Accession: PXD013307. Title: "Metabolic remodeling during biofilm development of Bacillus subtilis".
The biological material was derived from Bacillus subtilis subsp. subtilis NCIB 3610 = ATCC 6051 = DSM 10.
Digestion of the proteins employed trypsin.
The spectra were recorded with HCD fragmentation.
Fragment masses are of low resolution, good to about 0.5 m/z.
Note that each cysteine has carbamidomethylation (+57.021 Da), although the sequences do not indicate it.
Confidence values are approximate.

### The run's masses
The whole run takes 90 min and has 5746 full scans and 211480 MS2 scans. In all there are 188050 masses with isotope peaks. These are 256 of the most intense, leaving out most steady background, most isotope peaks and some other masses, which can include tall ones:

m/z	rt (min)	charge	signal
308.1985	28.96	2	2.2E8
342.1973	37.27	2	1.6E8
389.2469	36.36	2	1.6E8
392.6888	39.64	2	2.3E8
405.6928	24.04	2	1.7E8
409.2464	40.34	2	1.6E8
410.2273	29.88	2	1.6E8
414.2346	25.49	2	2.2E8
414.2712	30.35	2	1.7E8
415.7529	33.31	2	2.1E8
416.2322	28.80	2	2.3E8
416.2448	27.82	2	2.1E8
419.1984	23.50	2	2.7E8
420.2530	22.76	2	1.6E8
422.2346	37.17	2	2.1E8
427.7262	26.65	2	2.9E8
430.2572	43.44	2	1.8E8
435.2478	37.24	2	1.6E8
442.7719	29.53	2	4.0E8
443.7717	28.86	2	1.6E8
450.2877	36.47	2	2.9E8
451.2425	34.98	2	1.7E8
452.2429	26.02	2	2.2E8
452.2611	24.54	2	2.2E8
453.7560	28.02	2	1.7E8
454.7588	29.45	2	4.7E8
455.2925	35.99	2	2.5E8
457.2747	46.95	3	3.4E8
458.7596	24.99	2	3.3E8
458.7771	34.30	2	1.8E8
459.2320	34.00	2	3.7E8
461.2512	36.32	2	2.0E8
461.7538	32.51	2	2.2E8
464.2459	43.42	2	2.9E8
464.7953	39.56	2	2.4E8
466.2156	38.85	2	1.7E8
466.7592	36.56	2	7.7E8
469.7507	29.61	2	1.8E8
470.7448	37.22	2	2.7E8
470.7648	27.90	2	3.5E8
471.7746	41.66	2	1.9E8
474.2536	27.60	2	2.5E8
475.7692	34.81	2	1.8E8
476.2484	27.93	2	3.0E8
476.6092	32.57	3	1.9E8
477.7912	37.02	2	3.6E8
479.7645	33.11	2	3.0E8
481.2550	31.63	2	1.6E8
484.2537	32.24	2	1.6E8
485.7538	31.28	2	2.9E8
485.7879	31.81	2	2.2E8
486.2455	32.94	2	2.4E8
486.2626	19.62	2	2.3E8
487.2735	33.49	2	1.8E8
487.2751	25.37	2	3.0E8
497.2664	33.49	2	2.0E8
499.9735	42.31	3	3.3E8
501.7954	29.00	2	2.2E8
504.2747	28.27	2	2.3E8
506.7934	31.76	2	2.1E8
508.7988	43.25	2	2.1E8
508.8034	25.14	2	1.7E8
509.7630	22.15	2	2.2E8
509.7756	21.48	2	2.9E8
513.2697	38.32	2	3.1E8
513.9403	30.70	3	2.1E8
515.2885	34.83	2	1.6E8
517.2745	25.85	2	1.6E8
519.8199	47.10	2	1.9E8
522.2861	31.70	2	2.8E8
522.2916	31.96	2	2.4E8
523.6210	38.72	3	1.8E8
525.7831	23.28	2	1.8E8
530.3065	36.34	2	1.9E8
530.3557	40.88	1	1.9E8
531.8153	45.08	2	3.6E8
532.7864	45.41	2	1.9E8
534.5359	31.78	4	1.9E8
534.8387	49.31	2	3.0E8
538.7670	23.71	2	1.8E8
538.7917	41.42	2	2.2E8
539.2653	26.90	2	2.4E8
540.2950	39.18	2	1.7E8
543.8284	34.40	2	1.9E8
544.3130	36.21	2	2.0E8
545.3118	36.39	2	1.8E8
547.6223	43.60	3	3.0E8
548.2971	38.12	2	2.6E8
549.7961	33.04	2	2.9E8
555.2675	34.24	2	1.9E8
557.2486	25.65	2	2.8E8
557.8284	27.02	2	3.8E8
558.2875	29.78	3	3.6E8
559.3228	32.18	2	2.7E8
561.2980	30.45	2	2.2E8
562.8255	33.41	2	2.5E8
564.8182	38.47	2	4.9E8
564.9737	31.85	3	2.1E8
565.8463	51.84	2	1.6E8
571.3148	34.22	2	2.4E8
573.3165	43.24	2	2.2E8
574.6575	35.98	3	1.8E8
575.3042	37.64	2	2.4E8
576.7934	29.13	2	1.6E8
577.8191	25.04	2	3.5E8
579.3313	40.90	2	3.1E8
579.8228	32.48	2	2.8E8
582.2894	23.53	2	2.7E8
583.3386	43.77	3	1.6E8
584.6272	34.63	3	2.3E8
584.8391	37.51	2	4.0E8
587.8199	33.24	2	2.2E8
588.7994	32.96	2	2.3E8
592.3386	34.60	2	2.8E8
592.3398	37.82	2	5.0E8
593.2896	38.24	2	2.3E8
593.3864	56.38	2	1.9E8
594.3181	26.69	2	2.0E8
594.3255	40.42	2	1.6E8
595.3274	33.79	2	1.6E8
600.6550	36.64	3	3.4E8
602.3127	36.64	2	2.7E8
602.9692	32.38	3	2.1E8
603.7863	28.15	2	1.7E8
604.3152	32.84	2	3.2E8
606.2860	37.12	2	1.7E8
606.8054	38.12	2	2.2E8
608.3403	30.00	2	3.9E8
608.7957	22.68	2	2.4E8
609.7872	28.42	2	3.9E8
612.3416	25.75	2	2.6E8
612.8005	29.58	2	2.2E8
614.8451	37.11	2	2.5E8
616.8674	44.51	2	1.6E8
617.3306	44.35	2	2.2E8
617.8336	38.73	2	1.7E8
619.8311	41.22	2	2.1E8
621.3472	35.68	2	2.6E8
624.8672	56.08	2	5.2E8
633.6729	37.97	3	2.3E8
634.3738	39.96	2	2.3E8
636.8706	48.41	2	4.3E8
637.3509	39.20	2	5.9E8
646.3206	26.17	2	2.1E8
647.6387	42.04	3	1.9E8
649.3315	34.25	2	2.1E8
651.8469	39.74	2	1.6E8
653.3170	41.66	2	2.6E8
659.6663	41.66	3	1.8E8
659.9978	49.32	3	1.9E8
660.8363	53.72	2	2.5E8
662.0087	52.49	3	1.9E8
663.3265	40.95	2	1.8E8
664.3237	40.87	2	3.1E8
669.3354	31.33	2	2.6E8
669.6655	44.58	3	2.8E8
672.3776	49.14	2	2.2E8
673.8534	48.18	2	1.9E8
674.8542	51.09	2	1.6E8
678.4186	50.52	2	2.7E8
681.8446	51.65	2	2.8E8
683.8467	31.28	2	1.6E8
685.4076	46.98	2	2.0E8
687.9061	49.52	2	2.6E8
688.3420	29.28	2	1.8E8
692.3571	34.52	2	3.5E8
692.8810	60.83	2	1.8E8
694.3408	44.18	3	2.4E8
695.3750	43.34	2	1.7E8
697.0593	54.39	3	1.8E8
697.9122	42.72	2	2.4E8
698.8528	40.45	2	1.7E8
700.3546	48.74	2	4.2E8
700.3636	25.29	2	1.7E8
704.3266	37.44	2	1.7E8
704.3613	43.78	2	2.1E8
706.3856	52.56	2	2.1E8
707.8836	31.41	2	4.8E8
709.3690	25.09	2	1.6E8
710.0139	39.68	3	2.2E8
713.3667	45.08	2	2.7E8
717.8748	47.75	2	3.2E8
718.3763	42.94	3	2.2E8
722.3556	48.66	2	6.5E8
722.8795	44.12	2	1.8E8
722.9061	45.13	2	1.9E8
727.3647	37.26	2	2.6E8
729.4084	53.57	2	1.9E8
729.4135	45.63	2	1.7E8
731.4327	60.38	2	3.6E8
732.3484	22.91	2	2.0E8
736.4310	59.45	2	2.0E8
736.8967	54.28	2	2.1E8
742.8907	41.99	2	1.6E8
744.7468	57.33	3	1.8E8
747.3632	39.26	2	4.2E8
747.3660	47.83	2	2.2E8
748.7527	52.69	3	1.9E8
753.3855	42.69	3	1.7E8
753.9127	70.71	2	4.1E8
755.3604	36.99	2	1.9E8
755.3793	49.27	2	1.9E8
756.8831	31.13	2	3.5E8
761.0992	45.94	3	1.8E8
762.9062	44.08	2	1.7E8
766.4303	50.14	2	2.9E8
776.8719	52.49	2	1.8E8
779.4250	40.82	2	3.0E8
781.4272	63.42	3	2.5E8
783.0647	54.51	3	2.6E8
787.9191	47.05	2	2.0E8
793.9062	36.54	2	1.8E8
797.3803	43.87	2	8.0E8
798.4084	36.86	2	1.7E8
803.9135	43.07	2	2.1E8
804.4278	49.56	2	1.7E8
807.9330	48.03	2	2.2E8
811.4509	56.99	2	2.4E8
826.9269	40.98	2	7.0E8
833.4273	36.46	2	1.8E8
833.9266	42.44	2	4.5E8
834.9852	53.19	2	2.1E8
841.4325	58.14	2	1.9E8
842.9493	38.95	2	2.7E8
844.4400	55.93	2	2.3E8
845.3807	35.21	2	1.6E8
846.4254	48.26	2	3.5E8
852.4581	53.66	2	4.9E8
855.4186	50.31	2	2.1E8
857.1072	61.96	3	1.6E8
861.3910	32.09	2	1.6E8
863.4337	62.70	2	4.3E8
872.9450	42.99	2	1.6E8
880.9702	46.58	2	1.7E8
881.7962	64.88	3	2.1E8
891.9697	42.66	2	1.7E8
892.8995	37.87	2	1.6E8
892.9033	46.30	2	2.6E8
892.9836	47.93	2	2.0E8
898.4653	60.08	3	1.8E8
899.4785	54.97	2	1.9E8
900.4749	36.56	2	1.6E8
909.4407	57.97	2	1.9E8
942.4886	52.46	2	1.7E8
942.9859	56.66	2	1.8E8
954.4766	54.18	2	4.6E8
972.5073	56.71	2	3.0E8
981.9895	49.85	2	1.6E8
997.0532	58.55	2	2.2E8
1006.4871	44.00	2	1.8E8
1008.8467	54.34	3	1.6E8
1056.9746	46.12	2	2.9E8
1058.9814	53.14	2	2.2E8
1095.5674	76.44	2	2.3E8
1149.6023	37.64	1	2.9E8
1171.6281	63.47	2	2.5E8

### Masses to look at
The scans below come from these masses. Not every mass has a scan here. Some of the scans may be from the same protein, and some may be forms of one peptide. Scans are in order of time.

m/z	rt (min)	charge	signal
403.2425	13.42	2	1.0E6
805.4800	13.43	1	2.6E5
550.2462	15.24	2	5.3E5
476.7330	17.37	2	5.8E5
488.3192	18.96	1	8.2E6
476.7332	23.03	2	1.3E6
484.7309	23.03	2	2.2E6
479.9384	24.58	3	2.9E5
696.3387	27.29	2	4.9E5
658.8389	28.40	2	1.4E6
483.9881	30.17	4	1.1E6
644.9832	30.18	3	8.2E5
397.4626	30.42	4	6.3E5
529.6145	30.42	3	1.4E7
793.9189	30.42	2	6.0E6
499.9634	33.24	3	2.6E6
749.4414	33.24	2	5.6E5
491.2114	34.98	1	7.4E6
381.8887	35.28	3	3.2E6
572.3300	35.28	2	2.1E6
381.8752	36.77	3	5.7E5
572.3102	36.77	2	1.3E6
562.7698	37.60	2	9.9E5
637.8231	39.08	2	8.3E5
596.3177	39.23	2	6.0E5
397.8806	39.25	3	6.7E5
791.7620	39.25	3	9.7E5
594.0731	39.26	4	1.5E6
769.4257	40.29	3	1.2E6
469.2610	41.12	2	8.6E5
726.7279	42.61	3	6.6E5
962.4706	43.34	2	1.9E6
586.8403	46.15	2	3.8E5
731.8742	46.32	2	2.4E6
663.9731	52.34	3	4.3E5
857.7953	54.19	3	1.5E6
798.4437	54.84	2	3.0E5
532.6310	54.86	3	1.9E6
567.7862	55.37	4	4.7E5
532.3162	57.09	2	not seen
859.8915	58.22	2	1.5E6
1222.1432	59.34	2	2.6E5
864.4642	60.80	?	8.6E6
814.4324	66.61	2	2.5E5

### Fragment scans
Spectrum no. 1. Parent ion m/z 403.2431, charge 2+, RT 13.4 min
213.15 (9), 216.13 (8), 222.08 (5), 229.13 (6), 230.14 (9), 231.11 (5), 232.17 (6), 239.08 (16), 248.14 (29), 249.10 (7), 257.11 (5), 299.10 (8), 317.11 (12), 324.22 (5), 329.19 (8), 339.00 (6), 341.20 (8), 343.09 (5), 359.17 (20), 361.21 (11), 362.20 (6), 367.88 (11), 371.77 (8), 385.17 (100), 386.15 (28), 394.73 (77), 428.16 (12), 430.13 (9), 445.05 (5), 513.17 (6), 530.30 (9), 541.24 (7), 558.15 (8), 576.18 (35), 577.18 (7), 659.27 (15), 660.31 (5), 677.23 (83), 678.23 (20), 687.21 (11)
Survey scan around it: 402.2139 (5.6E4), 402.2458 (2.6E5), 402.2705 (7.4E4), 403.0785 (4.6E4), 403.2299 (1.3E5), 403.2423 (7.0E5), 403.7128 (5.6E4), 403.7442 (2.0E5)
Best candidate: KTSQITK (confidence 0.99)
Protein: ATP synthase gamma chain (atpG, P37810)
Matched peaks: b2-NH3 213.15 | b2 230.14 | y2 248.14 | b3-H2O 299.10 | b3 317.11 | y3-H2O 343.09 | y3 361.21 | b4-NH3 428.16 | b4 445.05 | b5-NH3 541.24 | b5 558.15 | y5 576.18 | y5+i 577.18 | b6 659.27 | y6 677.23 | y6+i 678.23

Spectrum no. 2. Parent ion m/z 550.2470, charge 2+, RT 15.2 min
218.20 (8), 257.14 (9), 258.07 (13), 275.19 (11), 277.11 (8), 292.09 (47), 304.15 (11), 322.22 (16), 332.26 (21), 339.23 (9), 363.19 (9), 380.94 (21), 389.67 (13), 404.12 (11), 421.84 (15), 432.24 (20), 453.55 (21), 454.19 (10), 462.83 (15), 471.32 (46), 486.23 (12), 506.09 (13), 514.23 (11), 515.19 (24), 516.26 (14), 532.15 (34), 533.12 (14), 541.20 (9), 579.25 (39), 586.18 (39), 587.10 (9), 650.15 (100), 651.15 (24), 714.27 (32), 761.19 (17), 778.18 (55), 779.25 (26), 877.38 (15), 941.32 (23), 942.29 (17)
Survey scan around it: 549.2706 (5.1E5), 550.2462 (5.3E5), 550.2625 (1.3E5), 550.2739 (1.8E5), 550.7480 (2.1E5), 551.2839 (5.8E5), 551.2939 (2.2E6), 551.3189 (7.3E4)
Best candidate: SAYQAM[+15.9949]QER (confidence 0.99)
Protein: ATP synthase gamma chain (atpG, P37810)
Matched peaks: y2 304.15 | b3 322.22 | y6^2 389.67 | y3 432.24 | y7^2 471.32 | p-H2O^2 541.20 | y4 579.25 | y5 650.15 | y6-NH3 761.19 | y6 778.18 | y7 941.32 | y7+i 942.29

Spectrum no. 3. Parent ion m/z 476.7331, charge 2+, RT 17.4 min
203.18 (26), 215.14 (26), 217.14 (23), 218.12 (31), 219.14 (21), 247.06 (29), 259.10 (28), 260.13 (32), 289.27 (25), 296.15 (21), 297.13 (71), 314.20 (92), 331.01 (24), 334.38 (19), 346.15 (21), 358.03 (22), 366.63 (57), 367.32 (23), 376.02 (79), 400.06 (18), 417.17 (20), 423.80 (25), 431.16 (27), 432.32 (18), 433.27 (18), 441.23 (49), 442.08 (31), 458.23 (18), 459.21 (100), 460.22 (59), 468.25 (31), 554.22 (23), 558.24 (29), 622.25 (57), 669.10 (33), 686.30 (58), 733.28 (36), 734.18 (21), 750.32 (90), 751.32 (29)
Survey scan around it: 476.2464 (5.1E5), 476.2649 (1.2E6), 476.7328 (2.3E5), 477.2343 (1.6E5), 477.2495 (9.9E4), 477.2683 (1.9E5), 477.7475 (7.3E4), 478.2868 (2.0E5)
Best candidate: AMQM[+15.9949]VSAAK (confidence 0.99)
Protein: ATP synthase gamma chain (atpG, P37810)
Matched peaks: b2 203.18 | y2 218.12 | y3 289.27 | b3 331.01 | y4 376.02 | y8^2 441.23 | y5-NH3 458.23 | y6 622.25 | y7 750.32 | y7+i 751.32

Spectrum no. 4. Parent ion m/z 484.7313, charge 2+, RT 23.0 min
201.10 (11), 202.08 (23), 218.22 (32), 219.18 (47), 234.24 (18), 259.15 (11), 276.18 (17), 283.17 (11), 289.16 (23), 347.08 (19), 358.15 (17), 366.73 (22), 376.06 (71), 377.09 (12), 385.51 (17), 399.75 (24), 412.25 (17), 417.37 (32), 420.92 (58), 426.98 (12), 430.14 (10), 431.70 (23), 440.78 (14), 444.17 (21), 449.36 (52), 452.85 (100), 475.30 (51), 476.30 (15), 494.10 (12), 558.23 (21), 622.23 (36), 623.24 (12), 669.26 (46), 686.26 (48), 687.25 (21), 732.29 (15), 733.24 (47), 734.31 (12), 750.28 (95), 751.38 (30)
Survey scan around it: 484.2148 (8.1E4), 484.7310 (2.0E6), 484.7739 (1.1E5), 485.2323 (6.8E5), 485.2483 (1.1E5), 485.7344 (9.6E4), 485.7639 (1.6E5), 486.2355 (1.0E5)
Relative to scan 3, the neutral mass is about 16.00 Da heavier. Recurring here: that scan's y2, y3, y4, y6 and y7. Moved by the same mass, divided by the ion's charge: scan 3's b2 to 219.18, b3 to 347.08, y8^2 to 449.36.
Best candidate: AM[+15.9949]QM[+15.9949]VSAAK (confidence 0.99)
Protein: ATP synthase gamma chain (atpG, P37810)
Matched peaks: b2-H2O or y2-NH3 201.10 | y2 218.22 | b2 219.18 | y3 289.16 | b3 347.08 | y4-H2O 358.15 | y4 376.06 | y4+i 377.09 | y8^2 449.36 | y5 475.30 | y5+i 476.30 | b4 494.10 | y6 622.23 | y6+i 623.24 | b7-H2O or y7-NH3 733.24 | y7 750.28

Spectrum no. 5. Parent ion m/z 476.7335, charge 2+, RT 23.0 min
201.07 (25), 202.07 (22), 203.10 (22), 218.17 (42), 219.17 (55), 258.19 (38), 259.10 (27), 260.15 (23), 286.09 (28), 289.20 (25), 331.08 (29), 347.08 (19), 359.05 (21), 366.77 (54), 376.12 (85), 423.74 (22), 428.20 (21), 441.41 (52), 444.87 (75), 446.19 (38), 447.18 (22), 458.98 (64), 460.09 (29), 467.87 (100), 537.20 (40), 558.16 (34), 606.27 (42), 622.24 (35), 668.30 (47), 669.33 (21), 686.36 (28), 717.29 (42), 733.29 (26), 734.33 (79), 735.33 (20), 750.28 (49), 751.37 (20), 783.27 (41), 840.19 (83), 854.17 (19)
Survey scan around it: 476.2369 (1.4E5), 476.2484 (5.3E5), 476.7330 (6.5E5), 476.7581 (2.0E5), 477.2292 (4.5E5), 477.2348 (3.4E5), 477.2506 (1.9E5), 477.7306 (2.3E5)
Same precursor as scan 3, but 6 min later. Shared peaks include scan 3's b2, b3, y2, y3, y4, y6, y7 and y8^2.
Best candidate: AMQM[+15.9949]VSAAK (confidence 0.50); alternatively AM[+15.9949]QMVSAAK (confidence 0.45)
Protein: ATP synthase gamma chain (atpG, P37810)
Matched peaks under the best match: y2-NH3 201.07 | b2 203.10 | y2 218.17 | y3 289.20 | b3 331.08 | y4 376.12 | y8^2 441.41 | p-H2O^2 467.87 | y6 622.24 | y7-NH3 733.29 | y7 750.28 | y7+i 751.37

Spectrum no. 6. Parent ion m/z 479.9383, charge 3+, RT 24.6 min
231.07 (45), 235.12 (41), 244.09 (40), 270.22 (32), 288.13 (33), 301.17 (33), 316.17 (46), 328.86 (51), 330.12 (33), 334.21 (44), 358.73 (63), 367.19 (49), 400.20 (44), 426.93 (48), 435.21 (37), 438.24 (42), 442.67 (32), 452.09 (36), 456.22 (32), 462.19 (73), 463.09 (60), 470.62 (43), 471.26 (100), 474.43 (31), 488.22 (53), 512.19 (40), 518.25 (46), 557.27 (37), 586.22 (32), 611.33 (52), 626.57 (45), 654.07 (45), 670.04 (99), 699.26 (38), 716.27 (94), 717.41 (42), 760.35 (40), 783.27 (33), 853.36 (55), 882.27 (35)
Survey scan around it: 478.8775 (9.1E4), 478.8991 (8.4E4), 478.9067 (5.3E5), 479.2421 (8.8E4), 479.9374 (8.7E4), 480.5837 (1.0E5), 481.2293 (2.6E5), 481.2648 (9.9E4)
Best candidate: VSGNVKHPMLLSR (confidence 0.70); alternatively other (confidence 0.30)
Protein: ATP synthase gamma chain (atpG, P37810), if the peptide is right
Matched peaks: b3 244.09 | y6^2 358.73 | y4 488.22 | y11^2 626.57 | y12^2 670.04 | y6 716.27 | y6+i 717.41 | y7 853.36

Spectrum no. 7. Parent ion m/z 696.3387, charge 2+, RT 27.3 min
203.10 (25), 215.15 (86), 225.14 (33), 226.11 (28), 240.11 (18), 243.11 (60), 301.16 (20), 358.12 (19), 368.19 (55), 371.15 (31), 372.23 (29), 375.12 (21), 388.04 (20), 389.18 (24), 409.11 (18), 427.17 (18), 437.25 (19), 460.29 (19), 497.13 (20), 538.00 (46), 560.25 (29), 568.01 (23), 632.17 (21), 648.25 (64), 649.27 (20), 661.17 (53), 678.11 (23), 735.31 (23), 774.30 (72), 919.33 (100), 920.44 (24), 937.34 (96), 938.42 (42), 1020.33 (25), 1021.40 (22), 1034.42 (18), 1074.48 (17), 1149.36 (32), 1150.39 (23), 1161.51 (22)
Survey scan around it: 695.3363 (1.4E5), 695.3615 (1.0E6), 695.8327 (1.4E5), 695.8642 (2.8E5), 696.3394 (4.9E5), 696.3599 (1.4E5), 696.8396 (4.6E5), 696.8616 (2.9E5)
Best candidate: IEDDPSSPQYIK (confidence 0.90)
Protein: Uncharacterized transcriptional regulatory protein YcbL (ycbL, P42244)
Matched peaks: a2 215.15 | b2-H2O 225.14 | b2 243.11 | b3 358.12 | y6^2 368.19 | y8^2 460.29 | y5 648.25 | y5+i 649.27 | y6 735.31 | y8 919.33 | y8+i 920.44 | y9 1034.42 | y10 1149.36 | y10+i 1150.39

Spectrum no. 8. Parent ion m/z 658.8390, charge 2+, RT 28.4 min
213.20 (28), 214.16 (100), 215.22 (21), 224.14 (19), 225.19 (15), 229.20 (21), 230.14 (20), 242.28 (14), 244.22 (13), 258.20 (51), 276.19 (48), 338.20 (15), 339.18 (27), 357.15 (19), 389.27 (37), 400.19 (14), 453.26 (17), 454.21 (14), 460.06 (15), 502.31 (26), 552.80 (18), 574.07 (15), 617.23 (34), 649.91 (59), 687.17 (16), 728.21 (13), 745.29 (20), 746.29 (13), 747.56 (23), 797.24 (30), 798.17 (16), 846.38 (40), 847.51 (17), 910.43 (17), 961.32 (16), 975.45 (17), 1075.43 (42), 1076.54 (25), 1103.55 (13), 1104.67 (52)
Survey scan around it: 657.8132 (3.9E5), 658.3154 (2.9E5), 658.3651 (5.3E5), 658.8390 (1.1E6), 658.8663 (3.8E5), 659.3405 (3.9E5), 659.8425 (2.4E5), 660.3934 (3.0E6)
Best candidate: QINDTQDIIEK (confidence 0.99)
Protein: Peptidoglycan-N-acetylmuramic acid deacetylase PdaC (pdaC, O34798)
Matched peaks: a2 214.16 | b2-H2O 224.14 | b2 242.28 | y2 276.19 | b3-H2O 338.20 | b3-NH3 339.18 | y3 389.27 | b4-H2O 453.26 | y4 502.31 | y5 617.23 | p-H2O^2 649.91 | y6 745.29 | b7-H2O 797.24 | b7-H2O+i 798.17 | y7 846.38 | y7+i 847.51 | b8-H2O 910.43 | y8 961.32 | y9 1075.43 | y9+i 1076.54

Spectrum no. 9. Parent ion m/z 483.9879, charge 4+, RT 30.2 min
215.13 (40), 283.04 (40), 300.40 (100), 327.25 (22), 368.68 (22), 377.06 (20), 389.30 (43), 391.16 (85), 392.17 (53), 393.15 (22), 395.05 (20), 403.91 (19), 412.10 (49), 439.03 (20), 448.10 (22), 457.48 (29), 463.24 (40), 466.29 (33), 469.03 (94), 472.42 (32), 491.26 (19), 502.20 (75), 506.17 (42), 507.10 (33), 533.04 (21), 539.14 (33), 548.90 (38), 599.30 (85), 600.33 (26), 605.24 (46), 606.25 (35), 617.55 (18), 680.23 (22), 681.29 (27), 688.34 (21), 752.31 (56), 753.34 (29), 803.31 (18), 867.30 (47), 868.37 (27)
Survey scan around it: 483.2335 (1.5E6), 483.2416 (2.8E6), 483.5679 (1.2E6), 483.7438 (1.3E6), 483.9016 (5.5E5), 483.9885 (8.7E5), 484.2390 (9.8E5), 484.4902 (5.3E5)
Best candidate: EGNEVGNHSWSHPLLTR (confidence 0.99)
Protein: Peptidoglycan-N-acetylmuramic acid deacetylase PdaC (pdaC, O34798)
Matched peaks: b3-H2O 283.04 | y6^2 368.68 | y3 389.30 | y12^3 469.03 | y4 502.20 | y9^2 548.90 | y5 599.30 | y5+i 600.33 | y10^2 617.55 | y13^2 752.31

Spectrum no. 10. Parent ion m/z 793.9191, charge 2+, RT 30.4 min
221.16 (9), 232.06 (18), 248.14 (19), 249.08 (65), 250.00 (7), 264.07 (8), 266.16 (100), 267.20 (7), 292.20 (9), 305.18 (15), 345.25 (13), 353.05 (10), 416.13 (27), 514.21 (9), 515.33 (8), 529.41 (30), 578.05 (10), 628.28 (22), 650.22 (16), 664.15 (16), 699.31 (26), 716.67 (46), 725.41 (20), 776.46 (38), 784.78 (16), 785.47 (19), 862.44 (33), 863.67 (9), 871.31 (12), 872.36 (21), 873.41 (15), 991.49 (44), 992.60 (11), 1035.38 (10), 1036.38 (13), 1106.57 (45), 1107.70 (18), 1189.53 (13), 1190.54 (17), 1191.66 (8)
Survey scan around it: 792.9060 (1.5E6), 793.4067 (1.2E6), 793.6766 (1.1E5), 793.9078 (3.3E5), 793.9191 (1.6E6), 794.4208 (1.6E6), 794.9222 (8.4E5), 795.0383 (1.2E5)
Best candidate: HQSKDEYAVIAIGR (confidence 0.99)
Protein: ATP synthase gamma chain (atpG, P37810)
Matched peaks: y2 232.06 | b2-H2O 248.14 | b2-NH3 249.08 | b2 266.16 | y3 345.25 | b3 353.05 | y4 416.13 | y5 529.41 | y6 628.28 | y7 699.31 | b6 or y13^2 725.41 | p-H2O^2 784.78 | y8 862.44 | b7-NH3 871.31 | y9 991.49 | y9+i 992.60 | y10 1106.57 | y10+i 1107.70

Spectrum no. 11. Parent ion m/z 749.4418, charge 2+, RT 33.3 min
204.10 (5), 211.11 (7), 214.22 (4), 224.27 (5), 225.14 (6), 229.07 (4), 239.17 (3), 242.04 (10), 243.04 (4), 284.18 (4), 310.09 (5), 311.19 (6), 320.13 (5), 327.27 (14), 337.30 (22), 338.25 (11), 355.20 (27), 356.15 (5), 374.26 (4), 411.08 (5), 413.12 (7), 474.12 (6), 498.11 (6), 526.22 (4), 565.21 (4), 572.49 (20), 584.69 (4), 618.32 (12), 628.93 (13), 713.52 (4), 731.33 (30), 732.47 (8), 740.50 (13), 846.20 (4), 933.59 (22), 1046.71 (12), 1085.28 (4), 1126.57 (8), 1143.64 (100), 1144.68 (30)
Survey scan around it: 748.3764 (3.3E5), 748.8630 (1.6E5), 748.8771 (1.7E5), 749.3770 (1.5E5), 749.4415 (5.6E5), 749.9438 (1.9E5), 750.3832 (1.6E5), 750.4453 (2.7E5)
Best candidate: KLLPLSDLGSGGGKR (confidence 0.99)
Protein: ATP synthase gamma chain (atpG, P37810)
Matched peaks: a2 214.22 | b2-H2O 224.27 | b2-NH3 225.14 | b2 242.04 | a3 327.27 | b3-H2O 337.30 | b3 355.20 | b3+i 356.15 | y5 474.12 | b5 565.21 | y12^2 572.49 | y7 618.32 | y13^2 628.93 | y8-H2O 713.52 | y8 731.33 | y8+i 732.47 | p-H2O^2 740.50 | y10 933.59 | y11 1046.71 | y12-NH3 1126.57 | y12 1143.64 | y12+i 1144.68

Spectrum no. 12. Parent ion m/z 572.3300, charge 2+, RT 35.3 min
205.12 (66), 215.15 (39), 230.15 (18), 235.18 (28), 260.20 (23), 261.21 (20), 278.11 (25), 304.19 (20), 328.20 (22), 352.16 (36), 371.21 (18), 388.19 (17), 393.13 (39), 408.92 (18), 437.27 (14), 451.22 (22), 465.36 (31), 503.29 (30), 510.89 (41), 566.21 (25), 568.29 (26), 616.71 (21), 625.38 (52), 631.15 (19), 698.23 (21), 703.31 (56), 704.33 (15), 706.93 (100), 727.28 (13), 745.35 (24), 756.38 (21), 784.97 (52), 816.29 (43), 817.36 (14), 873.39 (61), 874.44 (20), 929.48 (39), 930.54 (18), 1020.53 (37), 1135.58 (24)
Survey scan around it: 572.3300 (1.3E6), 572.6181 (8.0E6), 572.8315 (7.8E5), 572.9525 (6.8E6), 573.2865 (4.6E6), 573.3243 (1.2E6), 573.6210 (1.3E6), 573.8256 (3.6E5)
Best candidate: TILIHDIYR (confidence 0.99)
Protein: Peptidoglycan-N-acetylmuramic acid deacetylase PdaC (pdaC, O34798)
Matched peaks: b2 215.15 | b3 328.20 | y5^2 352.16 | y6^2 408.92 | y3 451.22 | y7^2 465.36 | y4 566.21 | y5 703.31 | y5+i 704.33 | y6 816.29 | y6+i 817.36 | y7 929.48 | y7+i 930.54

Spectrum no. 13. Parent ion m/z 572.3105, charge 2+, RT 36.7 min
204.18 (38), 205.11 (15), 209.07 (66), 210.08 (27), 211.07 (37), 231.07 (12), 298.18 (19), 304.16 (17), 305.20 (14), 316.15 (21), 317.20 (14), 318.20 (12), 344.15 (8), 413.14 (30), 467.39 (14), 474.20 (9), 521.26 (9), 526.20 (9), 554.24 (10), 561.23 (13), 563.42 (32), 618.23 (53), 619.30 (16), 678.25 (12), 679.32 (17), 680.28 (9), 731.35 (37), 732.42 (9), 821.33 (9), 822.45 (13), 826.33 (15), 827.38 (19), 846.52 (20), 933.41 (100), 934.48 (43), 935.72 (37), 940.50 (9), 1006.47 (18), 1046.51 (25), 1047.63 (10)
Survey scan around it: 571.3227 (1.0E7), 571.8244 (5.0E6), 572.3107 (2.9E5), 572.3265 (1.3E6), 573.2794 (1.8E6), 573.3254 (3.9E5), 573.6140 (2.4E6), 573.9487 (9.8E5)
Compared with scan 11, this peptide measures about 354.26 Da lighter. The peaks in common include that scan's y5, y7, y8, y10 and y11. Shifted by that mass: that scan's b5 to 211.07 (b2 here).
Best candidate: PLSDLGSGGGKR (confidence 0.99)
Protein: ATP synthase gamma chain (atpG, P37810)
Matched peaks: b2 211.07 | b3 298.18 | b4 413.14 | y10^2 467.39 | y5 474.20 | b5 526.20 | y6 561.23 | p-H2O^2 563.42 | y7 618.23 | y7+i 619.30 | y8 731.35 | y8+i 732.42 | y9 846.52 | y10 933.41 | y10+i 934.48 | y11 1046.51 | y11+i 1047.63

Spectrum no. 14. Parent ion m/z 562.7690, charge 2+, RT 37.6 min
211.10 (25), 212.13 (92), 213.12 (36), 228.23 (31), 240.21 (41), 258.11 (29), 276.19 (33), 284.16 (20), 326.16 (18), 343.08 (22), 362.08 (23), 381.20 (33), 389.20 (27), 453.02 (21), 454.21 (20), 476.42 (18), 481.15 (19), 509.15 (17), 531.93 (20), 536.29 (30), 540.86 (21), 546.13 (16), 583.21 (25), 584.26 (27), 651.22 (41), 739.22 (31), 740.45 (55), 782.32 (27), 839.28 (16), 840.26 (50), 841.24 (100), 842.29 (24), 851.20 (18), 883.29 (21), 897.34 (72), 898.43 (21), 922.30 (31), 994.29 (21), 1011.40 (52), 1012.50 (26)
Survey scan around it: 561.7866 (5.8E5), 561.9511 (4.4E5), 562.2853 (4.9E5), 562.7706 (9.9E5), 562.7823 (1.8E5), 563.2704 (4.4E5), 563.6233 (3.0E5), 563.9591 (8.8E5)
Best candidate: LNDMDFIEK (confidence 0.99)
Protein: S-adenosylmethionine decarboxylase proenzyme (speH, O34426)
Matched peaks: b2-NH3 211.10 | b2 228.23 | y2-H2O 258.11 | y2 276.19 | b3-NH3 or y5^2 326.16 | b3 343.08 | y3 389.20 | y4 536.29 | y5 651.22 | y6 782.32 | y7 897.34 | y7+i 898.43 | y8-NH3 994.29 | y8 1011.40 | y8+i 1012.50

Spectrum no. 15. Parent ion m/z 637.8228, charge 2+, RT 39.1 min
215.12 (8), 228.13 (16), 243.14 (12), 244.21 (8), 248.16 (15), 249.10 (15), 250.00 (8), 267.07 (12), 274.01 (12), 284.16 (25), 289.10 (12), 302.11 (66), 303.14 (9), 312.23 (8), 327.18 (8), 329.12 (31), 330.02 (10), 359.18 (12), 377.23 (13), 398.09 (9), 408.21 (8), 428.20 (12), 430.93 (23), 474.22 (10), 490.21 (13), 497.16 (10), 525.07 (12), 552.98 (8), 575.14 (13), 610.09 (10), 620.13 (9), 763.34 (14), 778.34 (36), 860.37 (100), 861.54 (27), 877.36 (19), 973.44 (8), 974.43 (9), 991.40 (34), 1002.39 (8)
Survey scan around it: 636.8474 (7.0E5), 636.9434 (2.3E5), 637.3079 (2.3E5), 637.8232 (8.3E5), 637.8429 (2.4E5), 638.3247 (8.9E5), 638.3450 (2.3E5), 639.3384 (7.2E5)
Best candidate: DGELPSTFVPGR (confidence 0.99)
Protein: 7-cyano-7-deazaguanine synthase (queC, O31675)
Matched peaks: y2-NH3 215.12 | a3 274.01 | b3 302.11 | y3 329.12 | y4 428.20 | y8^2 430.93 | y5 575.14 | y7 763.34 | y8 860.37 | y8+i 861.54 | y9 973.44

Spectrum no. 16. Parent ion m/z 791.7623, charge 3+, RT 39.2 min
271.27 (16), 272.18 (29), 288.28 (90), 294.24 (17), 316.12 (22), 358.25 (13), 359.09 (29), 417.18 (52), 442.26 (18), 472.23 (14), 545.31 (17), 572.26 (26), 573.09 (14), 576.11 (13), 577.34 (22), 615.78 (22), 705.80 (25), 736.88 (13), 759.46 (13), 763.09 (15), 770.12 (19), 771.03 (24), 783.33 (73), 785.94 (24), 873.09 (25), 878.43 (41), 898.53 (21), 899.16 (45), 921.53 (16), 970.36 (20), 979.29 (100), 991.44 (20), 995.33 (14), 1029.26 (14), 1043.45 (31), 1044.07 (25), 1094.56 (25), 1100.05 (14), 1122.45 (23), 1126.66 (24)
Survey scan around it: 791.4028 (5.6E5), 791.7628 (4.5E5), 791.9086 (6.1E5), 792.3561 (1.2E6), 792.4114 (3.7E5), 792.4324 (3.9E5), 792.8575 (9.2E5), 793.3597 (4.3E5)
Best candidate: ISGYRPTLVRPPYGGINDELR (confidence 0.90)
Protein: Peptidoglycan-N-acetylmuramic acid deacetylase PdaC (pdaC, O34798)
Matched peaks: y2 288.28 | y3 417.18 | b10^2 572.26 | b5 577.34 | y11^2 615.78 | y6 759.46 | p-H2O^3 785.94 | y16^2 899.16 | b17^2 921.53 | b18^2 979.29 | b19^2 1043.45 | b20^2 1100.05

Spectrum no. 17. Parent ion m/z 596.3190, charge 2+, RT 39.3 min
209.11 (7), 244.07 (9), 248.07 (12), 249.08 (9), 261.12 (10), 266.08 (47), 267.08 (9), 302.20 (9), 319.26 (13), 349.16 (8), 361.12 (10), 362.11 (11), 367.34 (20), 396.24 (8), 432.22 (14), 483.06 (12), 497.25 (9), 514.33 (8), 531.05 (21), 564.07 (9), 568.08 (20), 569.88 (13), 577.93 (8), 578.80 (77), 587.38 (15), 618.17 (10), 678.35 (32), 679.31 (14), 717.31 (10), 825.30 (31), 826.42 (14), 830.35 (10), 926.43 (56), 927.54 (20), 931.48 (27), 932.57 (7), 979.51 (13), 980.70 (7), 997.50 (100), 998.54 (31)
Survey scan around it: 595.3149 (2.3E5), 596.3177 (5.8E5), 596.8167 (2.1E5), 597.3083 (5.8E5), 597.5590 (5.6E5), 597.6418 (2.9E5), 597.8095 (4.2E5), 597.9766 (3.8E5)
Best candidate: GHATFFVLGSR (confidence 0.99)
Protein: Peptidoglycan-N-acetylmuramic acid deacetylase PdaC (pdaC, O34798)
Matched peaks: y2-H2O 244.07 | b3-H2O 248.07 | b3 266.08 | y3 319.26 | b4-H2O 349.16 | y4 432.22 | b5 or y5-NH3 514.33 | p-H2O^2 587.38 | y6 678.35 | y6+i 679.31 | y7 825.30 | y7+i 826.42 | y8 926.43 | y8+i 927.54 | y9-H2O 979.51 | y9-H2O+i 980.70 | y9 997.50 | y9+i 998.54

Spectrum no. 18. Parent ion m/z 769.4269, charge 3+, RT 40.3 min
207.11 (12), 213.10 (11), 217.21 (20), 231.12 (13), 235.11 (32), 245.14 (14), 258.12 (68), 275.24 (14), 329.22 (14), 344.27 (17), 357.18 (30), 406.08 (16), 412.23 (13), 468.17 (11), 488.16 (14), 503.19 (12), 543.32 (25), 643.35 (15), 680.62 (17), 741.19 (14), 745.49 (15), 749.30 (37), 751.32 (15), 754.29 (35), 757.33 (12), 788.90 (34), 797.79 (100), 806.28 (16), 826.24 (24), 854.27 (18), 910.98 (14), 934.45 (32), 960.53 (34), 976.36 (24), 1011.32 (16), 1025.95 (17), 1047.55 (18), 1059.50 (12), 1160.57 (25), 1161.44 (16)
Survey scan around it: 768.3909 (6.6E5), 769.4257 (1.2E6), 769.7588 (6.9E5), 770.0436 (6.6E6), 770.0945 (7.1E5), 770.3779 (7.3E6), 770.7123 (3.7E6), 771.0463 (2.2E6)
Best candidate: KLTDQGYQLVTVSQLEEVKK (confidence 0.99)
Protein: Peptidoglycan-N-acetylmuramic acid deacetylase PdaC (pdaC, O34798)
Matched peaks: y2 275.24 | y4 503.19 | b6 643.35 | y6 745.49 | y13^2 751.32 | b7 806.28 | b8 934.45 | y8 960.53 | b9 1047.55 | y9 1059.50 | y10 1160.57 | y10+i 1161.44

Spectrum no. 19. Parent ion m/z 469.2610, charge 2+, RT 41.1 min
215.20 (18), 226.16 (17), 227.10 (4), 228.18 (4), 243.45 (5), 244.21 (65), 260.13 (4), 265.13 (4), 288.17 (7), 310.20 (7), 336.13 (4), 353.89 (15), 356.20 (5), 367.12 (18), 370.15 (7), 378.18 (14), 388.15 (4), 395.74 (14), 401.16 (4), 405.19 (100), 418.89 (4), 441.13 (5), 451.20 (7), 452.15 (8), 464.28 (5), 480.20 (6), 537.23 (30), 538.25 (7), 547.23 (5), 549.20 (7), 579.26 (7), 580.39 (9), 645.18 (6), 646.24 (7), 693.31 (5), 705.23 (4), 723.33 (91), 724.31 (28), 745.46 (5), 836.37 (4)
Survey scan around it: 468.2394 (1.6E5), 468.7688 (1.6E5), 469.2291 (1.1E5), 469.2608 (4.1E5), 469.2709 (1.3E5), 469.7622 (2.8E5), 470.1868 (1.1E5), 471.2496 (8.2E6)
Best candidate: TLWGIGYK (confidence 0.99)
Protein: Uncharacterized transcriptional regulatory protein YcbL (ycbL, P42244)
Matched peaks: b2 215.20 | y2 310.20 | y3 367.12 | b3 401.16 | y4 480.20 | y5 537.23 | y5+i 538.25 | y6 723.33 | y6+i 724.31 | y7 836.37

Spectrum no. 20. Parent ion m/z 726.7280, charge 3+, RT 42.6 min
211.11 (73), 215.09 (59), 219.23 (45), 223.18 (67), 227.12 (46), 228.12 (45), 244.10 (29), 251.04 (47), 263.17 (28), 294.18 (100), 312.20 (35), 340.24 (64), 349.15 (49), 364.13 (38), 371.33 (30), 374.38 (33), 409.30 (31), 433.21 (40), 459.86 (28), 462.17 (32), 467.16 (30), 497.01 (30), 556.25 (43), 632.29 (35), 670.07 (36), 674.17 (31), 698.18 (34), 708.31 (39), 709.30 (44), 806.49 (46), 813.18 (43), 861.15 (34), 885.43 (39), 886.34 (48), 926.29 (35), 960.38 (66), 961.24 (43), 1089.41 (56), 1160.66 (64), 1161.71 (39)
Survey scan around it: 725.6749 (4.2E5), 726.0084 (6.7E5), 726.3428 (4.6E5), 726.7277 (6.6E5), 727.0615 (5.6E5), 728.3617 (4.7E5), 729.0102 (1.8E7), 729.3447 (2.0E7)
Relative to scan 18, this peptide measures about 128.10 Da lighter. The peaks in common include that scan's y8 and y10. Shifted by that mass: that scan's b8 to 806.49 (b7 here).
Best candidate: LTDQGYQLVTVSQLEEVKK (confidence 0.90)
Protein: Peptidoglycan-N-acetylmuramic acid deacetylase PdaC (pdaC, O34798)
Matched peaks: b2 215.09 | y3 374.38 | b5-H2O 497.01 | y5 632.29 | b7 806.49 | y15^2 861.15 | y8 960.38 | y8+i 961.24 | y10 1160.66 | y10+i 1161.71

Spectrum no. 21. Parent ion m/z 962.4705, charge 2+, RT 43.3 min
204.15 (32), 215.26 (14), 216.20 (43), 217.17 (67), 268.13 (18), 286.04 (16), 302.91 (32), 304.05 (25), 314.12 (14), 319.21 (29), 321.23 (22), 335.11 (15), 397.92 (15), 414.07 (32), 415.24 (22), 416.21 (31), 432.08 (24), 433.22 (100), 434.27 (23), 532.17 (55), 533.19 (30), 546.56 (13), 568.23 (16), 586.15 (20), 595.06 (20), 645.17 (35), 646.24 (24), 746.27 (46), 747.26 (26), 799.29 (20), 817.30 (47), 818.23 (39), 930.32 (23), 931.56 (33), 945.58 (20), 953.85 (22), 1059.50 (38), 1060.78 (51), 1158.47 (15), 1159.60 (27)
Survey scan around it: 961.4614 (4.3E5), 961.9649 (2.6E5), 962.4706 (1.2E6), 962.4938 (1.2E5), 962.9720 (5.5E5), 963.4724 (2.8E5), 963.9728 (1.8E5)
Best candidate: TDSQYGNVEIATLVNDGK (confidence 0.99)
Protein: Peptidoglycan-N-acetylmuramic acid deacetylase PdaC (pdaC, O34798)
Matched peaks: y2 204.15 | b2 217.17 | b3-H2O 286.04 | y3 319.21 | b4-H2O 414.07 | b4 432.08 | y4 433.22 | y4+i 434.27 | y5 532.17 | b5 595.06 | y6 645.17 | y7 746.27 | y7+i 747.26 | y8-H2O 799.29 | y8 817.30 | y9 930.32 | y10 1059.50 | y11 1158.47

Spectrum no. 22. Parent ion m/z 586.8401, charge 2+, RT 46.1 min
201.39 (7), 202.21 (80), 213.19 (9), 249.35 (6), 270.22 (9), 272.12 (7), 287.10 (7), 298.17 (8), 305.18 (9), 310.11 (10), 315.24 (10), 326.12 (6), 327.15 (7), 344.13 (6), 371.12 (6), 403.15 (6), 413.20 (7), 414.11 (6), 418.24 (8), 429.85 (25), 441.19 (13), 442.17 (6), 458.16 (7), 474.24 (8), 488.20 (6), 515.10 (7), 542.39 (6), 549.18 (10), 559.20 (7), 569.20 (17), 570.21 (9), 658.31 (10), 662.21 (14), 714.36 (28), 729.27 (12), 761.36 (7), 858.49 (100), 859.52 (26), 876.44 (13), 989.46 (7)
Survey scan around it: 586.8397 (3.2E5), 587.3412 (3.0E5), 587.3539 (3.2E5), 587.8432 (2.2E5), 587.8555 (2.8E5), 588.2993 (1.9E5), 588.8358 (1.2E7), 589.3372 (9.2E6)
Best candidate: SNIPVLMISAK (confidence 0.99)
Protein: Uncharacterized transcriptional regulatory protein YcbL (ycbL, P42244)
Matched peaks: b2 202.21 | b3-NH3 298.17 | y3 305.18 | b3 315.24 | y4 418.24 | y8^2 429.85 | y5 549.18 | y6 662.21 | y7 761.36 | y8 858.49 | y8+i 859.52

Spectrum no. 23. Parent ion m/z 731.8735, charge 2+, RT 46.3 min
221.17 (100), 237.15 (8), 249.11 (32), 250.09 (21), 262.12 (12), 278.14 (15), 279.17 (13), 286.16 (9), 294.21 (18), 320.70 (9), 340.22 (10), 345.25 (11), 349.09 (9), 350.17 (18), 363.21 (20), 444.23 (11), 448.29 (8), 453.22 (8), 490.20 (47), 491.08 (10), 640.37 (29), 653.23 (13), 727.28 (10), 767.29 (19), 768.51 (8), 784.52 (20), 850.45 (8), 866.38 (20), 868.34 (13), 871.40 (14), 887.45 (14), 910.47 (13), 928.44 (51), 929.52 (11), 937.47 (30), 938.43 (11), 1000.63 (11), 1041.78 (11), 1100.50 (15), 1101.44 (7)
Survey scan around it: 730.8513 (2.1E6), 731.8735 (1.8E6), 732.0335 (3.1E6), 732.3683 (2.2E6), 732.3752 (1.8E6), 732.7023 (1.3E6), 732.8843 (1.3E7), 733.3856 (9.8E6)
Best candidate: TFNYAVNYPVFK (confidence 0.99)
Protein: Peptidoglycan-N-acetylmuramic acid deacetylase PdaC (pdaC, O34798)
Matched peaks: a2 221.17 | b2 249.11 | y2 294.21 | b3 363.21 | y4 490.20 | y4+i 491.08 | y5 653.23 | y6 767.29 | y7 866.38 | y8 937.47 | y8+i 938.43 | y9 1100.50 | y9+i 1101.44

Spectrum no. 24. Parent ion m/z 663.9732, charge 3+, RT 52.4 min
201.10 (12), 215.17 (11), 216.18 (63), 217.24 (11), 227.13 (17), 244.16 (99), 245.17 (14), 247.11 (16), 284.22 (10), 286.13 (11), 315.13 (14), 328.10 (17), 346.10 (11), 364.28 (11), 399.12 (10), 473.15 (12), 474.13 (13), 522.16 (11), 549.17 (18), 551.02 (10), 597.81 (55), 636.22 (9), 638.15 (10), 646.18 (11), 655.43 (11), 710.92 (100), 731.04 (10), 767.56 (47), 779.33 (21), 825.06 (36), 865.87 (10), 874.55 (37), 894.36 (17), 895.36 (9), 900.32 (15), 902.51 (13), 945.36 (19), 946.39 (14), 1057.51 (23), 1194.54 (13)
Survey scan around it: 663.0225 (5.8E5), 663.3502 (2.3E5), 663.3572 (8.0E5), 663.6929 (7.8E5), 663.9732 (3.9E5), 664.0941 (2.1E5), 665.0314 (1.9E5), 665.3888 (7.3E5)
Best candidate: MDVALWDVDPEDWKDR (confidence 0.90)
Protein: Peptidoglycan-N-acetylmuramic acid deacetylase PdaC (pdaC, O34798)
Matched peaks: b2 247.11 | b3-H2O 328.10 | b3 346.10 | b4-H2O 399.12 | y7^2 473.15 | y13^3 549.17 | b11^2 636.22 | y10^2 638.15 | y11^2 731.04 | y7 945.36 | y7+i 946.39

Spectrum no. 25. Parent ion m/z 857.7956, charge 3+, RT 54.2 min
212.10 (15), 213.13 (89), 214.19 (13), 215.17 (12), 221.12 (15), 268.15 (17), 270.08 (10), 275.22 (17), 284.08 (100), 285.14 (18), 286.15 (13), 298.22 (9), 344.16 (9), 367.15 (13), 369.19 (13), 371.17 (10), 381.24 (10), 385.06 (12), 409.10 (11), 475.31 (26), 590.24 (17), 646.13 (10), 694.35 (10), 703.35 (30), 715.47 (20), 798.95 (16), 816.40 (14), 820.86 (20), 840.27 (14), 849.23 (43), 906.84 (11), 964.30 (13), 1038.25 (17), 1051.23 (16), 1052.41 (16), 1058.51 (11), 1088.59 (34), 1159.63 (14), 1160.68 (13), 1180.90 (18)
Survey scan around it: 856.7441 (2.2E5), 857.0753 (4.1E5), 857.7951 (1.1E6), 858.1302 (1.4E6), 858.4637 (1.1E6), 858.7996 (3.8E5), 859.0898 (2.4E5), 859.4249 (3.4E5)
Best candidate: VIALTFDDGPNPATTNQILDSLKK (confidence 0.99)
Protein: Peptidoglycan-N-acetylmuramic acid deacetylase PdaC (pdaC, O34798)
Matched peaks: b2 213.13 | y2 275.22 | b3 284.08 | a4 369.19 | y3-NH3 371.17 | y4 475.31 | y5 590.24 | y6 703.35 | y7 816.40 | y15^2 820.86 | y16^2 849.23 | y17^2 906.84 | y18^2 964.30 | y9 1058.51 | y10 1159.63 | y10+i 1160.68

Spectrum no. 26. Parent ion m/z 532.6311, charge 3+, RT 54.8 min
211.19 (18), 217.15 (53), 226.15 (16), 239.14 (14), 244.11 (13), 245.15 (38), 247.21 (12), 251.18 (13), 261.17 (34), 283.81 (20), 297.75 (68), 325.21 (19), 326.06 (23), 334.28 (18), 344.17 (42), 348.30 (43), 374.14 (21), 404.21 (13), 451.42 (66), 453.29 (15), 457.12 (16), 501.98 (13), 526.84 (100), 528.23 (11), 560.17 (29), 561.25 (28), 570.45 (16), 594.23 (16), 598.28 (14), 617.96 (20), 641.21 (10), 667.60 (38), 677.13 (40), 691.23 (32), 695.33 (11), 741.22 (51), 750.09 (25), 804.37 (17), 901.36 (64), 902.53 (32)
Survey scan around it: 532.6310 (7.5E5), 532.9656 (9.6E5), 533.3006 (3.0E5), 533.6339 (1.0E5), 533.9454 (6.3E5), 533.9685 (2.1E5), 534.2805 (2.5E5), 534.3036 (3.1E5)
Best candidate: PFVIHTPLMWLNK (confidence 0.99)
Protein: 7-cyano-7-deazaguanine synthase (queC, O31675)
Matched peaks: a2 217.15 | y2-NH3 244.11 | b2 245.15 | y2 261.17 | b5^2 297.75 | b3-H2O 326.06 | b3 344.17 | b6^2 348.30 | y3 374.14 | y7^2 or y11^3 451.42 | b8^2 453.29 | b4 457.12 | y8^2 501.98 | p-H2O^3 526.84 | y4 560.17 | y9^2 570.45 | b5 594.23 | y10-H2O^2 617.96 | y5 691.23 | b6 695.33 | y12^2 750.09 | y6 804.37 | y7 901.36 | y7+i 902.53

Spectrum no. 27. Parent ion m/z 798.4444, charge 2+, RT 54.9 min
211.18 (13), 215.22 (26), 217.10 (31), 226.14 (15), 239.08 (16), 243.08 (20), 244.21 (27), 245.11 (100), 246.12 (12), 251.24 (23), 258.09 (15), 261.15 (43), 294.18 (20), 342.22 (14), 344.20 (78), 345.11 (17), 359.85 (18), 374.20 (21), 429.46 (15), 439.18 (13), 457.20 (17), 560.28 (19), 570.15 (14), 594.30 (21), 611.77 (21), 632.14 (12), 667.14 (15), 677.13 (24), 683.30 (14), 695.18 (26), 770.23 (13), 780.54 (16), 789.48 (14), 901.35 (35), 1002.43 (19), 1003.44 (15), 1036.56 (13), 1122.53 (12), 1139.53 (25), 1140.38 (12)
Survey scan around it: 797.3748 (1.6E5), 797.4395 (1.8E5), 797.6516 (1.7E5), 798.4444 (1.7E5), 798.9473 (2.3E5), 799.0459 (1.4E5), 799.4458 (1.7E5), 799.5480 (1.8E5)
Same neutral mass as scan 26, at another charge and at about the same time. Shared peaks include that scan's b2, b3, b4, b5, y2, y3, y4 and y7.
Best candidate: PFVIHTPLMWLNK (confidence 0.99)
Protein: 7-cyano-7-deazaguanine synthase (queC, O31675)
Matched peaks: a2 217.10 | y2-H2O 243.08 | b2 245.11 | y2 261.15 | b3 344.20 | y3 374.20 | b4-H2O 439.18 | b4 457.20 | y4 560.28 | b5 594.30 | b10^2 611.77 | p-H2O^2 789.48 | y7 901.35 | y8 1002.43 | y8+i 1003.44 | b9 1036.56 | y9-NH3 1122.53 | y9 1139.53 | y9+i 1140.38

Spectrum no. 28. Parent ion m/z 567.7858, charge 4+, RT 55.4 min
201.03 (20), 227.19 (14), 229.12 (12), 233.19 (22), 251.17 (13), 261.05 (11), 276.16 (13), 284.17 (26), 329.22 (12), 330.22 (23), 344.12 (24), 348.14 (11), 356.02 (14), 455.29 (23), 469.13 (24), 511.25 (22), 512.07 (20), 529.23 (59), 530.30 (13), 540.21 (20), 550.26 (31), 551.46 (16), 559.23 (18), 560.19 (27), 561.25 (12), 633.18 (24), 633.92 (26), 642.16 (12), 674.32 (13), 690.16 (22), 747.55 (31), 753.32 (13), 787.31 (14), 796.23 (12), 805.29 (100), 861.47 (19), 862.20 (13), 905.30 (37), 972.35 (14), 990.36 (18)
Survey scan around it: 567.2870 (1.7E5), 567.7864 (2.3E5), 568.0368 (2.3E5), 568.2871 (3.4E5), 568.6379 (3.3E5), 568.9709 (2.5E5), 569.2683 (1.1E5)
Best candidate: QAFLSIDDIFKEDADYLHK (confidence 0.99)
Protein: Peptidoglycan-N-acetylmuramic acid deacetylase PdaC (pdaC, O34798)
Matched peaks: y2 284.17 | b5-H2O 529.23 | b5-H2O+i 530.30 | y4 560.19 | y4+i 561.25 | y10^2 633.18 | y11^2 690.16 | y12^2 747.55 | y13^2 805.29 | y7 or y14^2 861.47 | y15^2 905.30 | y8-H2O 972.35 | y8 990.36

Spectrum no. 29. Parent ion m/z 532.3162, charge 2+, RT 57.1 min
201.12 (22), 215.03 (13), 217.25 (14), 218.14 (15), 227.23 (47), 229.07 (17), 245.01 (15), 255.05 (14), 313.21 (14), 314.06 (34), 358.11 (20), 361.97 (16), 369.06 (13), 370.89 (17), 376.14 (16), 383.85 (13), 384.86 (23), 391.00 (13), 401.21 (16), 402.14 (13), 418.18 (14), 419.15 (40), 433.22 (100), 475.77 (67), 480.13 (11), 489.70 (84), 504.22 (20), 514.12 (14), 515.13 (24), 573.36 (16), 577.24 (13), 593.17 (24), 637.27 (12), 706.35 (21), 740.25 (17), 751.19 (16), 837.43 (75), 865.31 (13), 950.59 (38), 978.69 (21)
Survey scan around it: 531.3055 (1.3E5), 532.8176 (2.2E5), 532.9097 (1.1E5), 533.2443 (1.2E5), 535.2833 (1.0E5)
Best candidate: ILMLLFDAK (confidence 0.99)
Protein: HTH-type transcriptional repressor YetL (yetL, O31541)
Matched peaks: y2-NH3 201.12 | y2 218.14 | b2 227.23 | b3 358.11 | y7^2 419.15 | y8^2 475.77 | y4 480.13 | y5 593.17 | y6 706.35 | y7 837.43 | y8 950.59

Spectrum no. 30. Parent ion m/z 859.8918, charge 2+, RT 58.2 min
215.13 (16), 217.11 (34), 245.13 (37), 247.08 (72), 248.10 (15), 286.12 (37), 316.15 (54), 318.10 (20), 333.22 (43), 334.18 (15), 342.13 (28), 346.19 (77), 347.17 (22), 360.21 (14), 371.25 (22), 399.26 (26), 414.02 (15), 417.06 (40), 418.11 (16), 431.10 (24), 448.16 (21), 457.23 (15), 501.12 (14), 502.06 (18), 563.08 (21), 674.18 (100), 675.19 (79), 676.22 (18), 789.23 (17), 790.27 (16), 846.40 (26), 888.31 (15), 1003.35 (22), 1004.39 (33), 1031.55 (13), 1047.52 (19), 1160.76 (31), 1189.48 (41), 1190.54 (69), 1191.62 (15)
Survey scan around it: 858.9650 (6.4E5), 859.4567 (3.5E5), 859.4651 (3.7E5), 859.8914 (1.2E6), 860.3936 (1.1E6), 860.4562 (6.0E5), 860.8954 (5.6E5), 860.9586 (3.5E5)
Relative to scan 24, the neutral mass is about 271.13 Da lighter. Recurring here: scan 24's b2 and b3. Moved by the same mass: scan 24's y7 to 674.18 (y5 here).
Best candidate: MDVALWDVDPEDWK (confidence 0.99)
Protein: Peptidoglycan-N-acetylmuramic acid deacetylase PdaC (pdaC, O34798)
Matched peaks: b2 247.08 | a3 318.10 | y2 333.22 | b3 346.19 | b4-H2O 399.26 | b4 417.06 | b4+i 418.11 | y3-NH3 431.10 | y3 448.16 | y8^2 or a5 502.06 | y5 674.18 | y6 789.23 | y7 888.31 | y8 1003.35 | y9 1189.48

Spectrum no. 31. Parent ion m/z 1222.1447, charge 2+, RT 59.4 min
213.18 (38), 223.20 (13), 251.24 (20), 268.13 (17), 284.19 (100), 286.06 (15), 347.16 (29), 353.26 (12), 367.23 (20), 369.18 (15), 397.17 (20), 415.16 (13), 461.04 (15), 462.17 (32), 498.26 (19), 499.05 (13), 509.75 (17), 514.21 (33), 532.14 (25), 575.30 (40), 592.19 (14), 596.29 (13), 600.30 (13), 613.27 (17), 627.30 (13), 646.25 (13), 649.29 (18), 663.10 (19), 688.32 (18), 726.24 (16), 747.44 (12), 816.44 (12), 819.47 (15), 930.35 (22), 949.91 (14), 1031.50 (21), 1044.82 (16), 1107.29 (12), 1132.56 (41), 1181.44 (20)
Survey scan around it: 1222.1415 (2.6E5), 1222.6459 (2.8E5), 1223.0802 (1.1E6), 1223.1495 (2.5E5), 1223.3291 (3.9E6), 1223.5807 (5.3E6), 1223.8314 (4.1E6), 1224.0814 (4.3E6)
Relative to scan 25, this peptide measures about 128.09 Da lighter. Recurring here: that scan's b2 and b3. Shifted by that mass: that scan's y4 to 347.16 (y3 here), y5 to 462.17 (y4 here), y6 to 575.30 (y5 here), y7 to 688.32 (y6 here), y9 to 930.35 (y8 here).
Best candidate: VIALTFDDGPNPATTNQILDSLK (confidence 0.99)
Protein: Peptidoglycan-N-acetylmuramic acid deacetylase PdaC (pdaC, O34798)
Matched peaks: b2 213.18 | b3 284.19 | y3 347.16 | a4 369.18 | b4 397.17 | y4 462.17 | b5 498.26 | y5 575.30 | b6-H2O 627.30 | y6 688.32 | y14-H2O^2 747.44 | y7 816.44 | y8 930.35 | y9 1031.50 | y10 1132.56

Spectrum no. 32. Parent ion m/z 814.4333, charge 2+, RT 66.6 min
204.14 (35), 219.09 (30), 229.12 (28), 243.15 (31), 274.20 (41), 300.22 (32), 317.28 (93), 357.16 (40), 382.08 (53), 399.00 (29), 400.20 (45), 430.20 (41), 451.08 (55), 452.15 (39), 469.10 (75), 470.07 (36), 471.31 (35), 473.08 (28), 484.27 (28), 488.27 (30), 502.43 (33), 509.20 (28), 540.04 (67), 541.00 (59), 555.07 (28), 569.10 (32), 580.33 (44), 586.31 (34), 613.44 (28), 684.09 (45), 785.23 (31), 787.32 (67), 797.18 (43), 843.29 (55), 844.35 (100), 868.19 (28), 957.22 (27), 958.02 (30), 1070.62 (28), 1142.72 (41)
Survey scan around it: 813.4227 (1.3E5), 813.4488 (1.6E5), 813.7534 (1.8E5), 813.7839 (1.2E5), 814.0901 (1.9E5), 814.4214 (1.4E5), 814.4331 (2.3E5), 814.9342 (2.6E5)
Best candidate: DIAADDALLKEGTAPK (confidence 0.90)
Protein: Peptidoglycan-N-acetylmuramic acid deacetylase PdaC (pdaC, O34798)
Matched peaks: b2 229.12 | b3 300.22 | y5 473.08 | b8 785.23 | y8 843.29 | y11 1142.72

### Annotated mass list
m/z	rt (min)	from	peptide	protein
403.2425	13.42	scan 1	KTSQITK	atpG
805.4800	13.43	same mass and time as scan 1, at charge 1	KTSQITK	atpG
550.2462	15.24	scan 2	SAYQAM[+15.9949]QER	atpG
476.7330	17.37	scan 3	AMQM[+15.9949]VSAAK	atpG
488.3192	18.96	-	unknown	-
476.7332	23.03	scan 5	AMQM[+15.9949]VSAAK (site uncertain)	atpG
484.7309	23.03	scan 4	AM[+15.9949]QM[+15.9949]VSAAK	atpG
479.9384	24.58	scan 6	VSGNVKHPMLLSR (uncertain)	atpG, if the peptide is right
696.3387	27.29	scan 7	IEDDPSSPQYIK	ycbL
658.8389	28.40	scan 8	QINDTQDIIEK	pdaC
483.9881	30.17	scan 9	EGNEVGNHSWSHPLLTR	pdaC
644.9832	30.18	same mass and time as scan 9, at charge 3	EGNEVGNHSWSHPLLTR	pdaC
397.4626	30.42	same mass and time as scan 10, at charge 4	HQSKDEYAVIAIGR	atpG
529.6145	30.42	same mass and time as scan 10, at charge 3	HQSKDEYAVIAIGR	atpG
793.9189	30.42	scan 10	HQSKDEYAVIAIGR	atpG
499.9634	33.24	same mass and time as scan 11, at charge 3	KLLPLSDLGSGGGKR	atpG
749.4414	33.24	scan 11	KLLPLSDLGSGGGKR	atpG
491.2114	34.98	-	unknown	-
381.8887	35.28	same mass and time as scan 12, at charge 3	TILIHDIYR	pdaC
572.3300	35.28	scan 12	TILIHDIYR	pdaC
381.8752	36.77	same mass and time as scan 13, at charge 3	PLSDLGSGGGKR	atpG
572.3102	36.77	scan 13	PLSDLGSGGGKR	atpG
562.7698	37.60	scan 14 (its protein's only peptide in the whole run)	LNDMDFIEK	speH (rests on one peptide)
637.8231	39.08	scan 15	DGELPSTFVPGR	queC
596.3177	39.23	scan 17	GHATFFVLGSR	pdaC
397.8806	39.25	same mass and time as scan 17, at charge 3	GHATFFVLGSR	pdaC
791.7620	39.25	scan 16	ISGYRPTLVRPPYGGINDELR	pdaC
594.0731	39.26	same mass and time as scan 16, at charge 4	ISGYRPTLVRPPYGGINDELR	pdaC
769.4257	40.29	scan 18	KLTDQGYQLVTVSQLEEVKK	pdaC
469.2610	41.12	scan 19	TLWGIGYK	ycbL
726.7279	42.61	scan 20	LTDQGYQLVTVSQLEEVKK	pdaC
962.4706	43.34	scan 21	TDSQYGNVEIATLVNDGK	pdaC
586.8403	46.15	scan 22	SNIPVLMISAK	ycbL
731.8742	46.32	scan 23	TFNYAVNYPVFK	pdaC
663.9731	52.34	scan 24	MDVALWDVDPEDWKDR	pdaC
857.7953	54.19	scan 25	VIALTFDDGPNPATTNQILDSLKK	pdaC
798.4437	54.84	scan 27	PFVIHTPLMWLNK	queC
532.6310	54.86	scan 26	PFVIHTPLMWLNK	queC
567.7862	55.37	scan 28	QAFLSIDDIFKEDADYLHK	pdaC
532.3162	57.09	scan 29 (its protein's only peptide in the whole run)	ILMLLFDAK	yetL (rests on one peptide)
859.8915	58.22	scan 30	MDVALWDVDPEDWK	pdaC
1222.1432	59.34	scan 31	VIALTFDDGPNPATTNQILDSLK	pdaC
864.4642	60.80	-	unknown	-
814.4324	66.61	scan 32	DIAADDALLKEGTAPK	pdaC

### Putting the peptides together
- Scans 1, 2, 3, 4, 5, 10, 11 and 13: 6 peptides of ATP synthase gamma chain (atpG, P37810). These scans cover residues 16-31, 98-120 and 187-201 of its 287 residues. Scan 6 may belong here too.
- Scans 7, 19 and 22: 3 peptides of Uncharacterized transcriptional regulatory protein YcbL (ycbL, P42244). These scans cover residues 67-77 and 203-222 of its 226 residues.
- Scans 8, 9, 12, 16, 17, 18, 20, 21, 23, 24, 25, 28, 30, 31 and 32: 15 peptides of Peptidoglycan-N-acetylmuramic acid deacetylase PdaC (pdaC, O34798). These scans cover residues 41-70, 150-168, 182-197, 279-302, 305-315, 329-345, 354-385, 390-405, 423-431 and 443-462 of its 467 residues.
- Scans 15, 26 and 27: 2 peptides of 7-cyano-7-deazaguanine synthase (queC, O31675). These scans cover residues 86-97 and 151-163 of its 219 residues.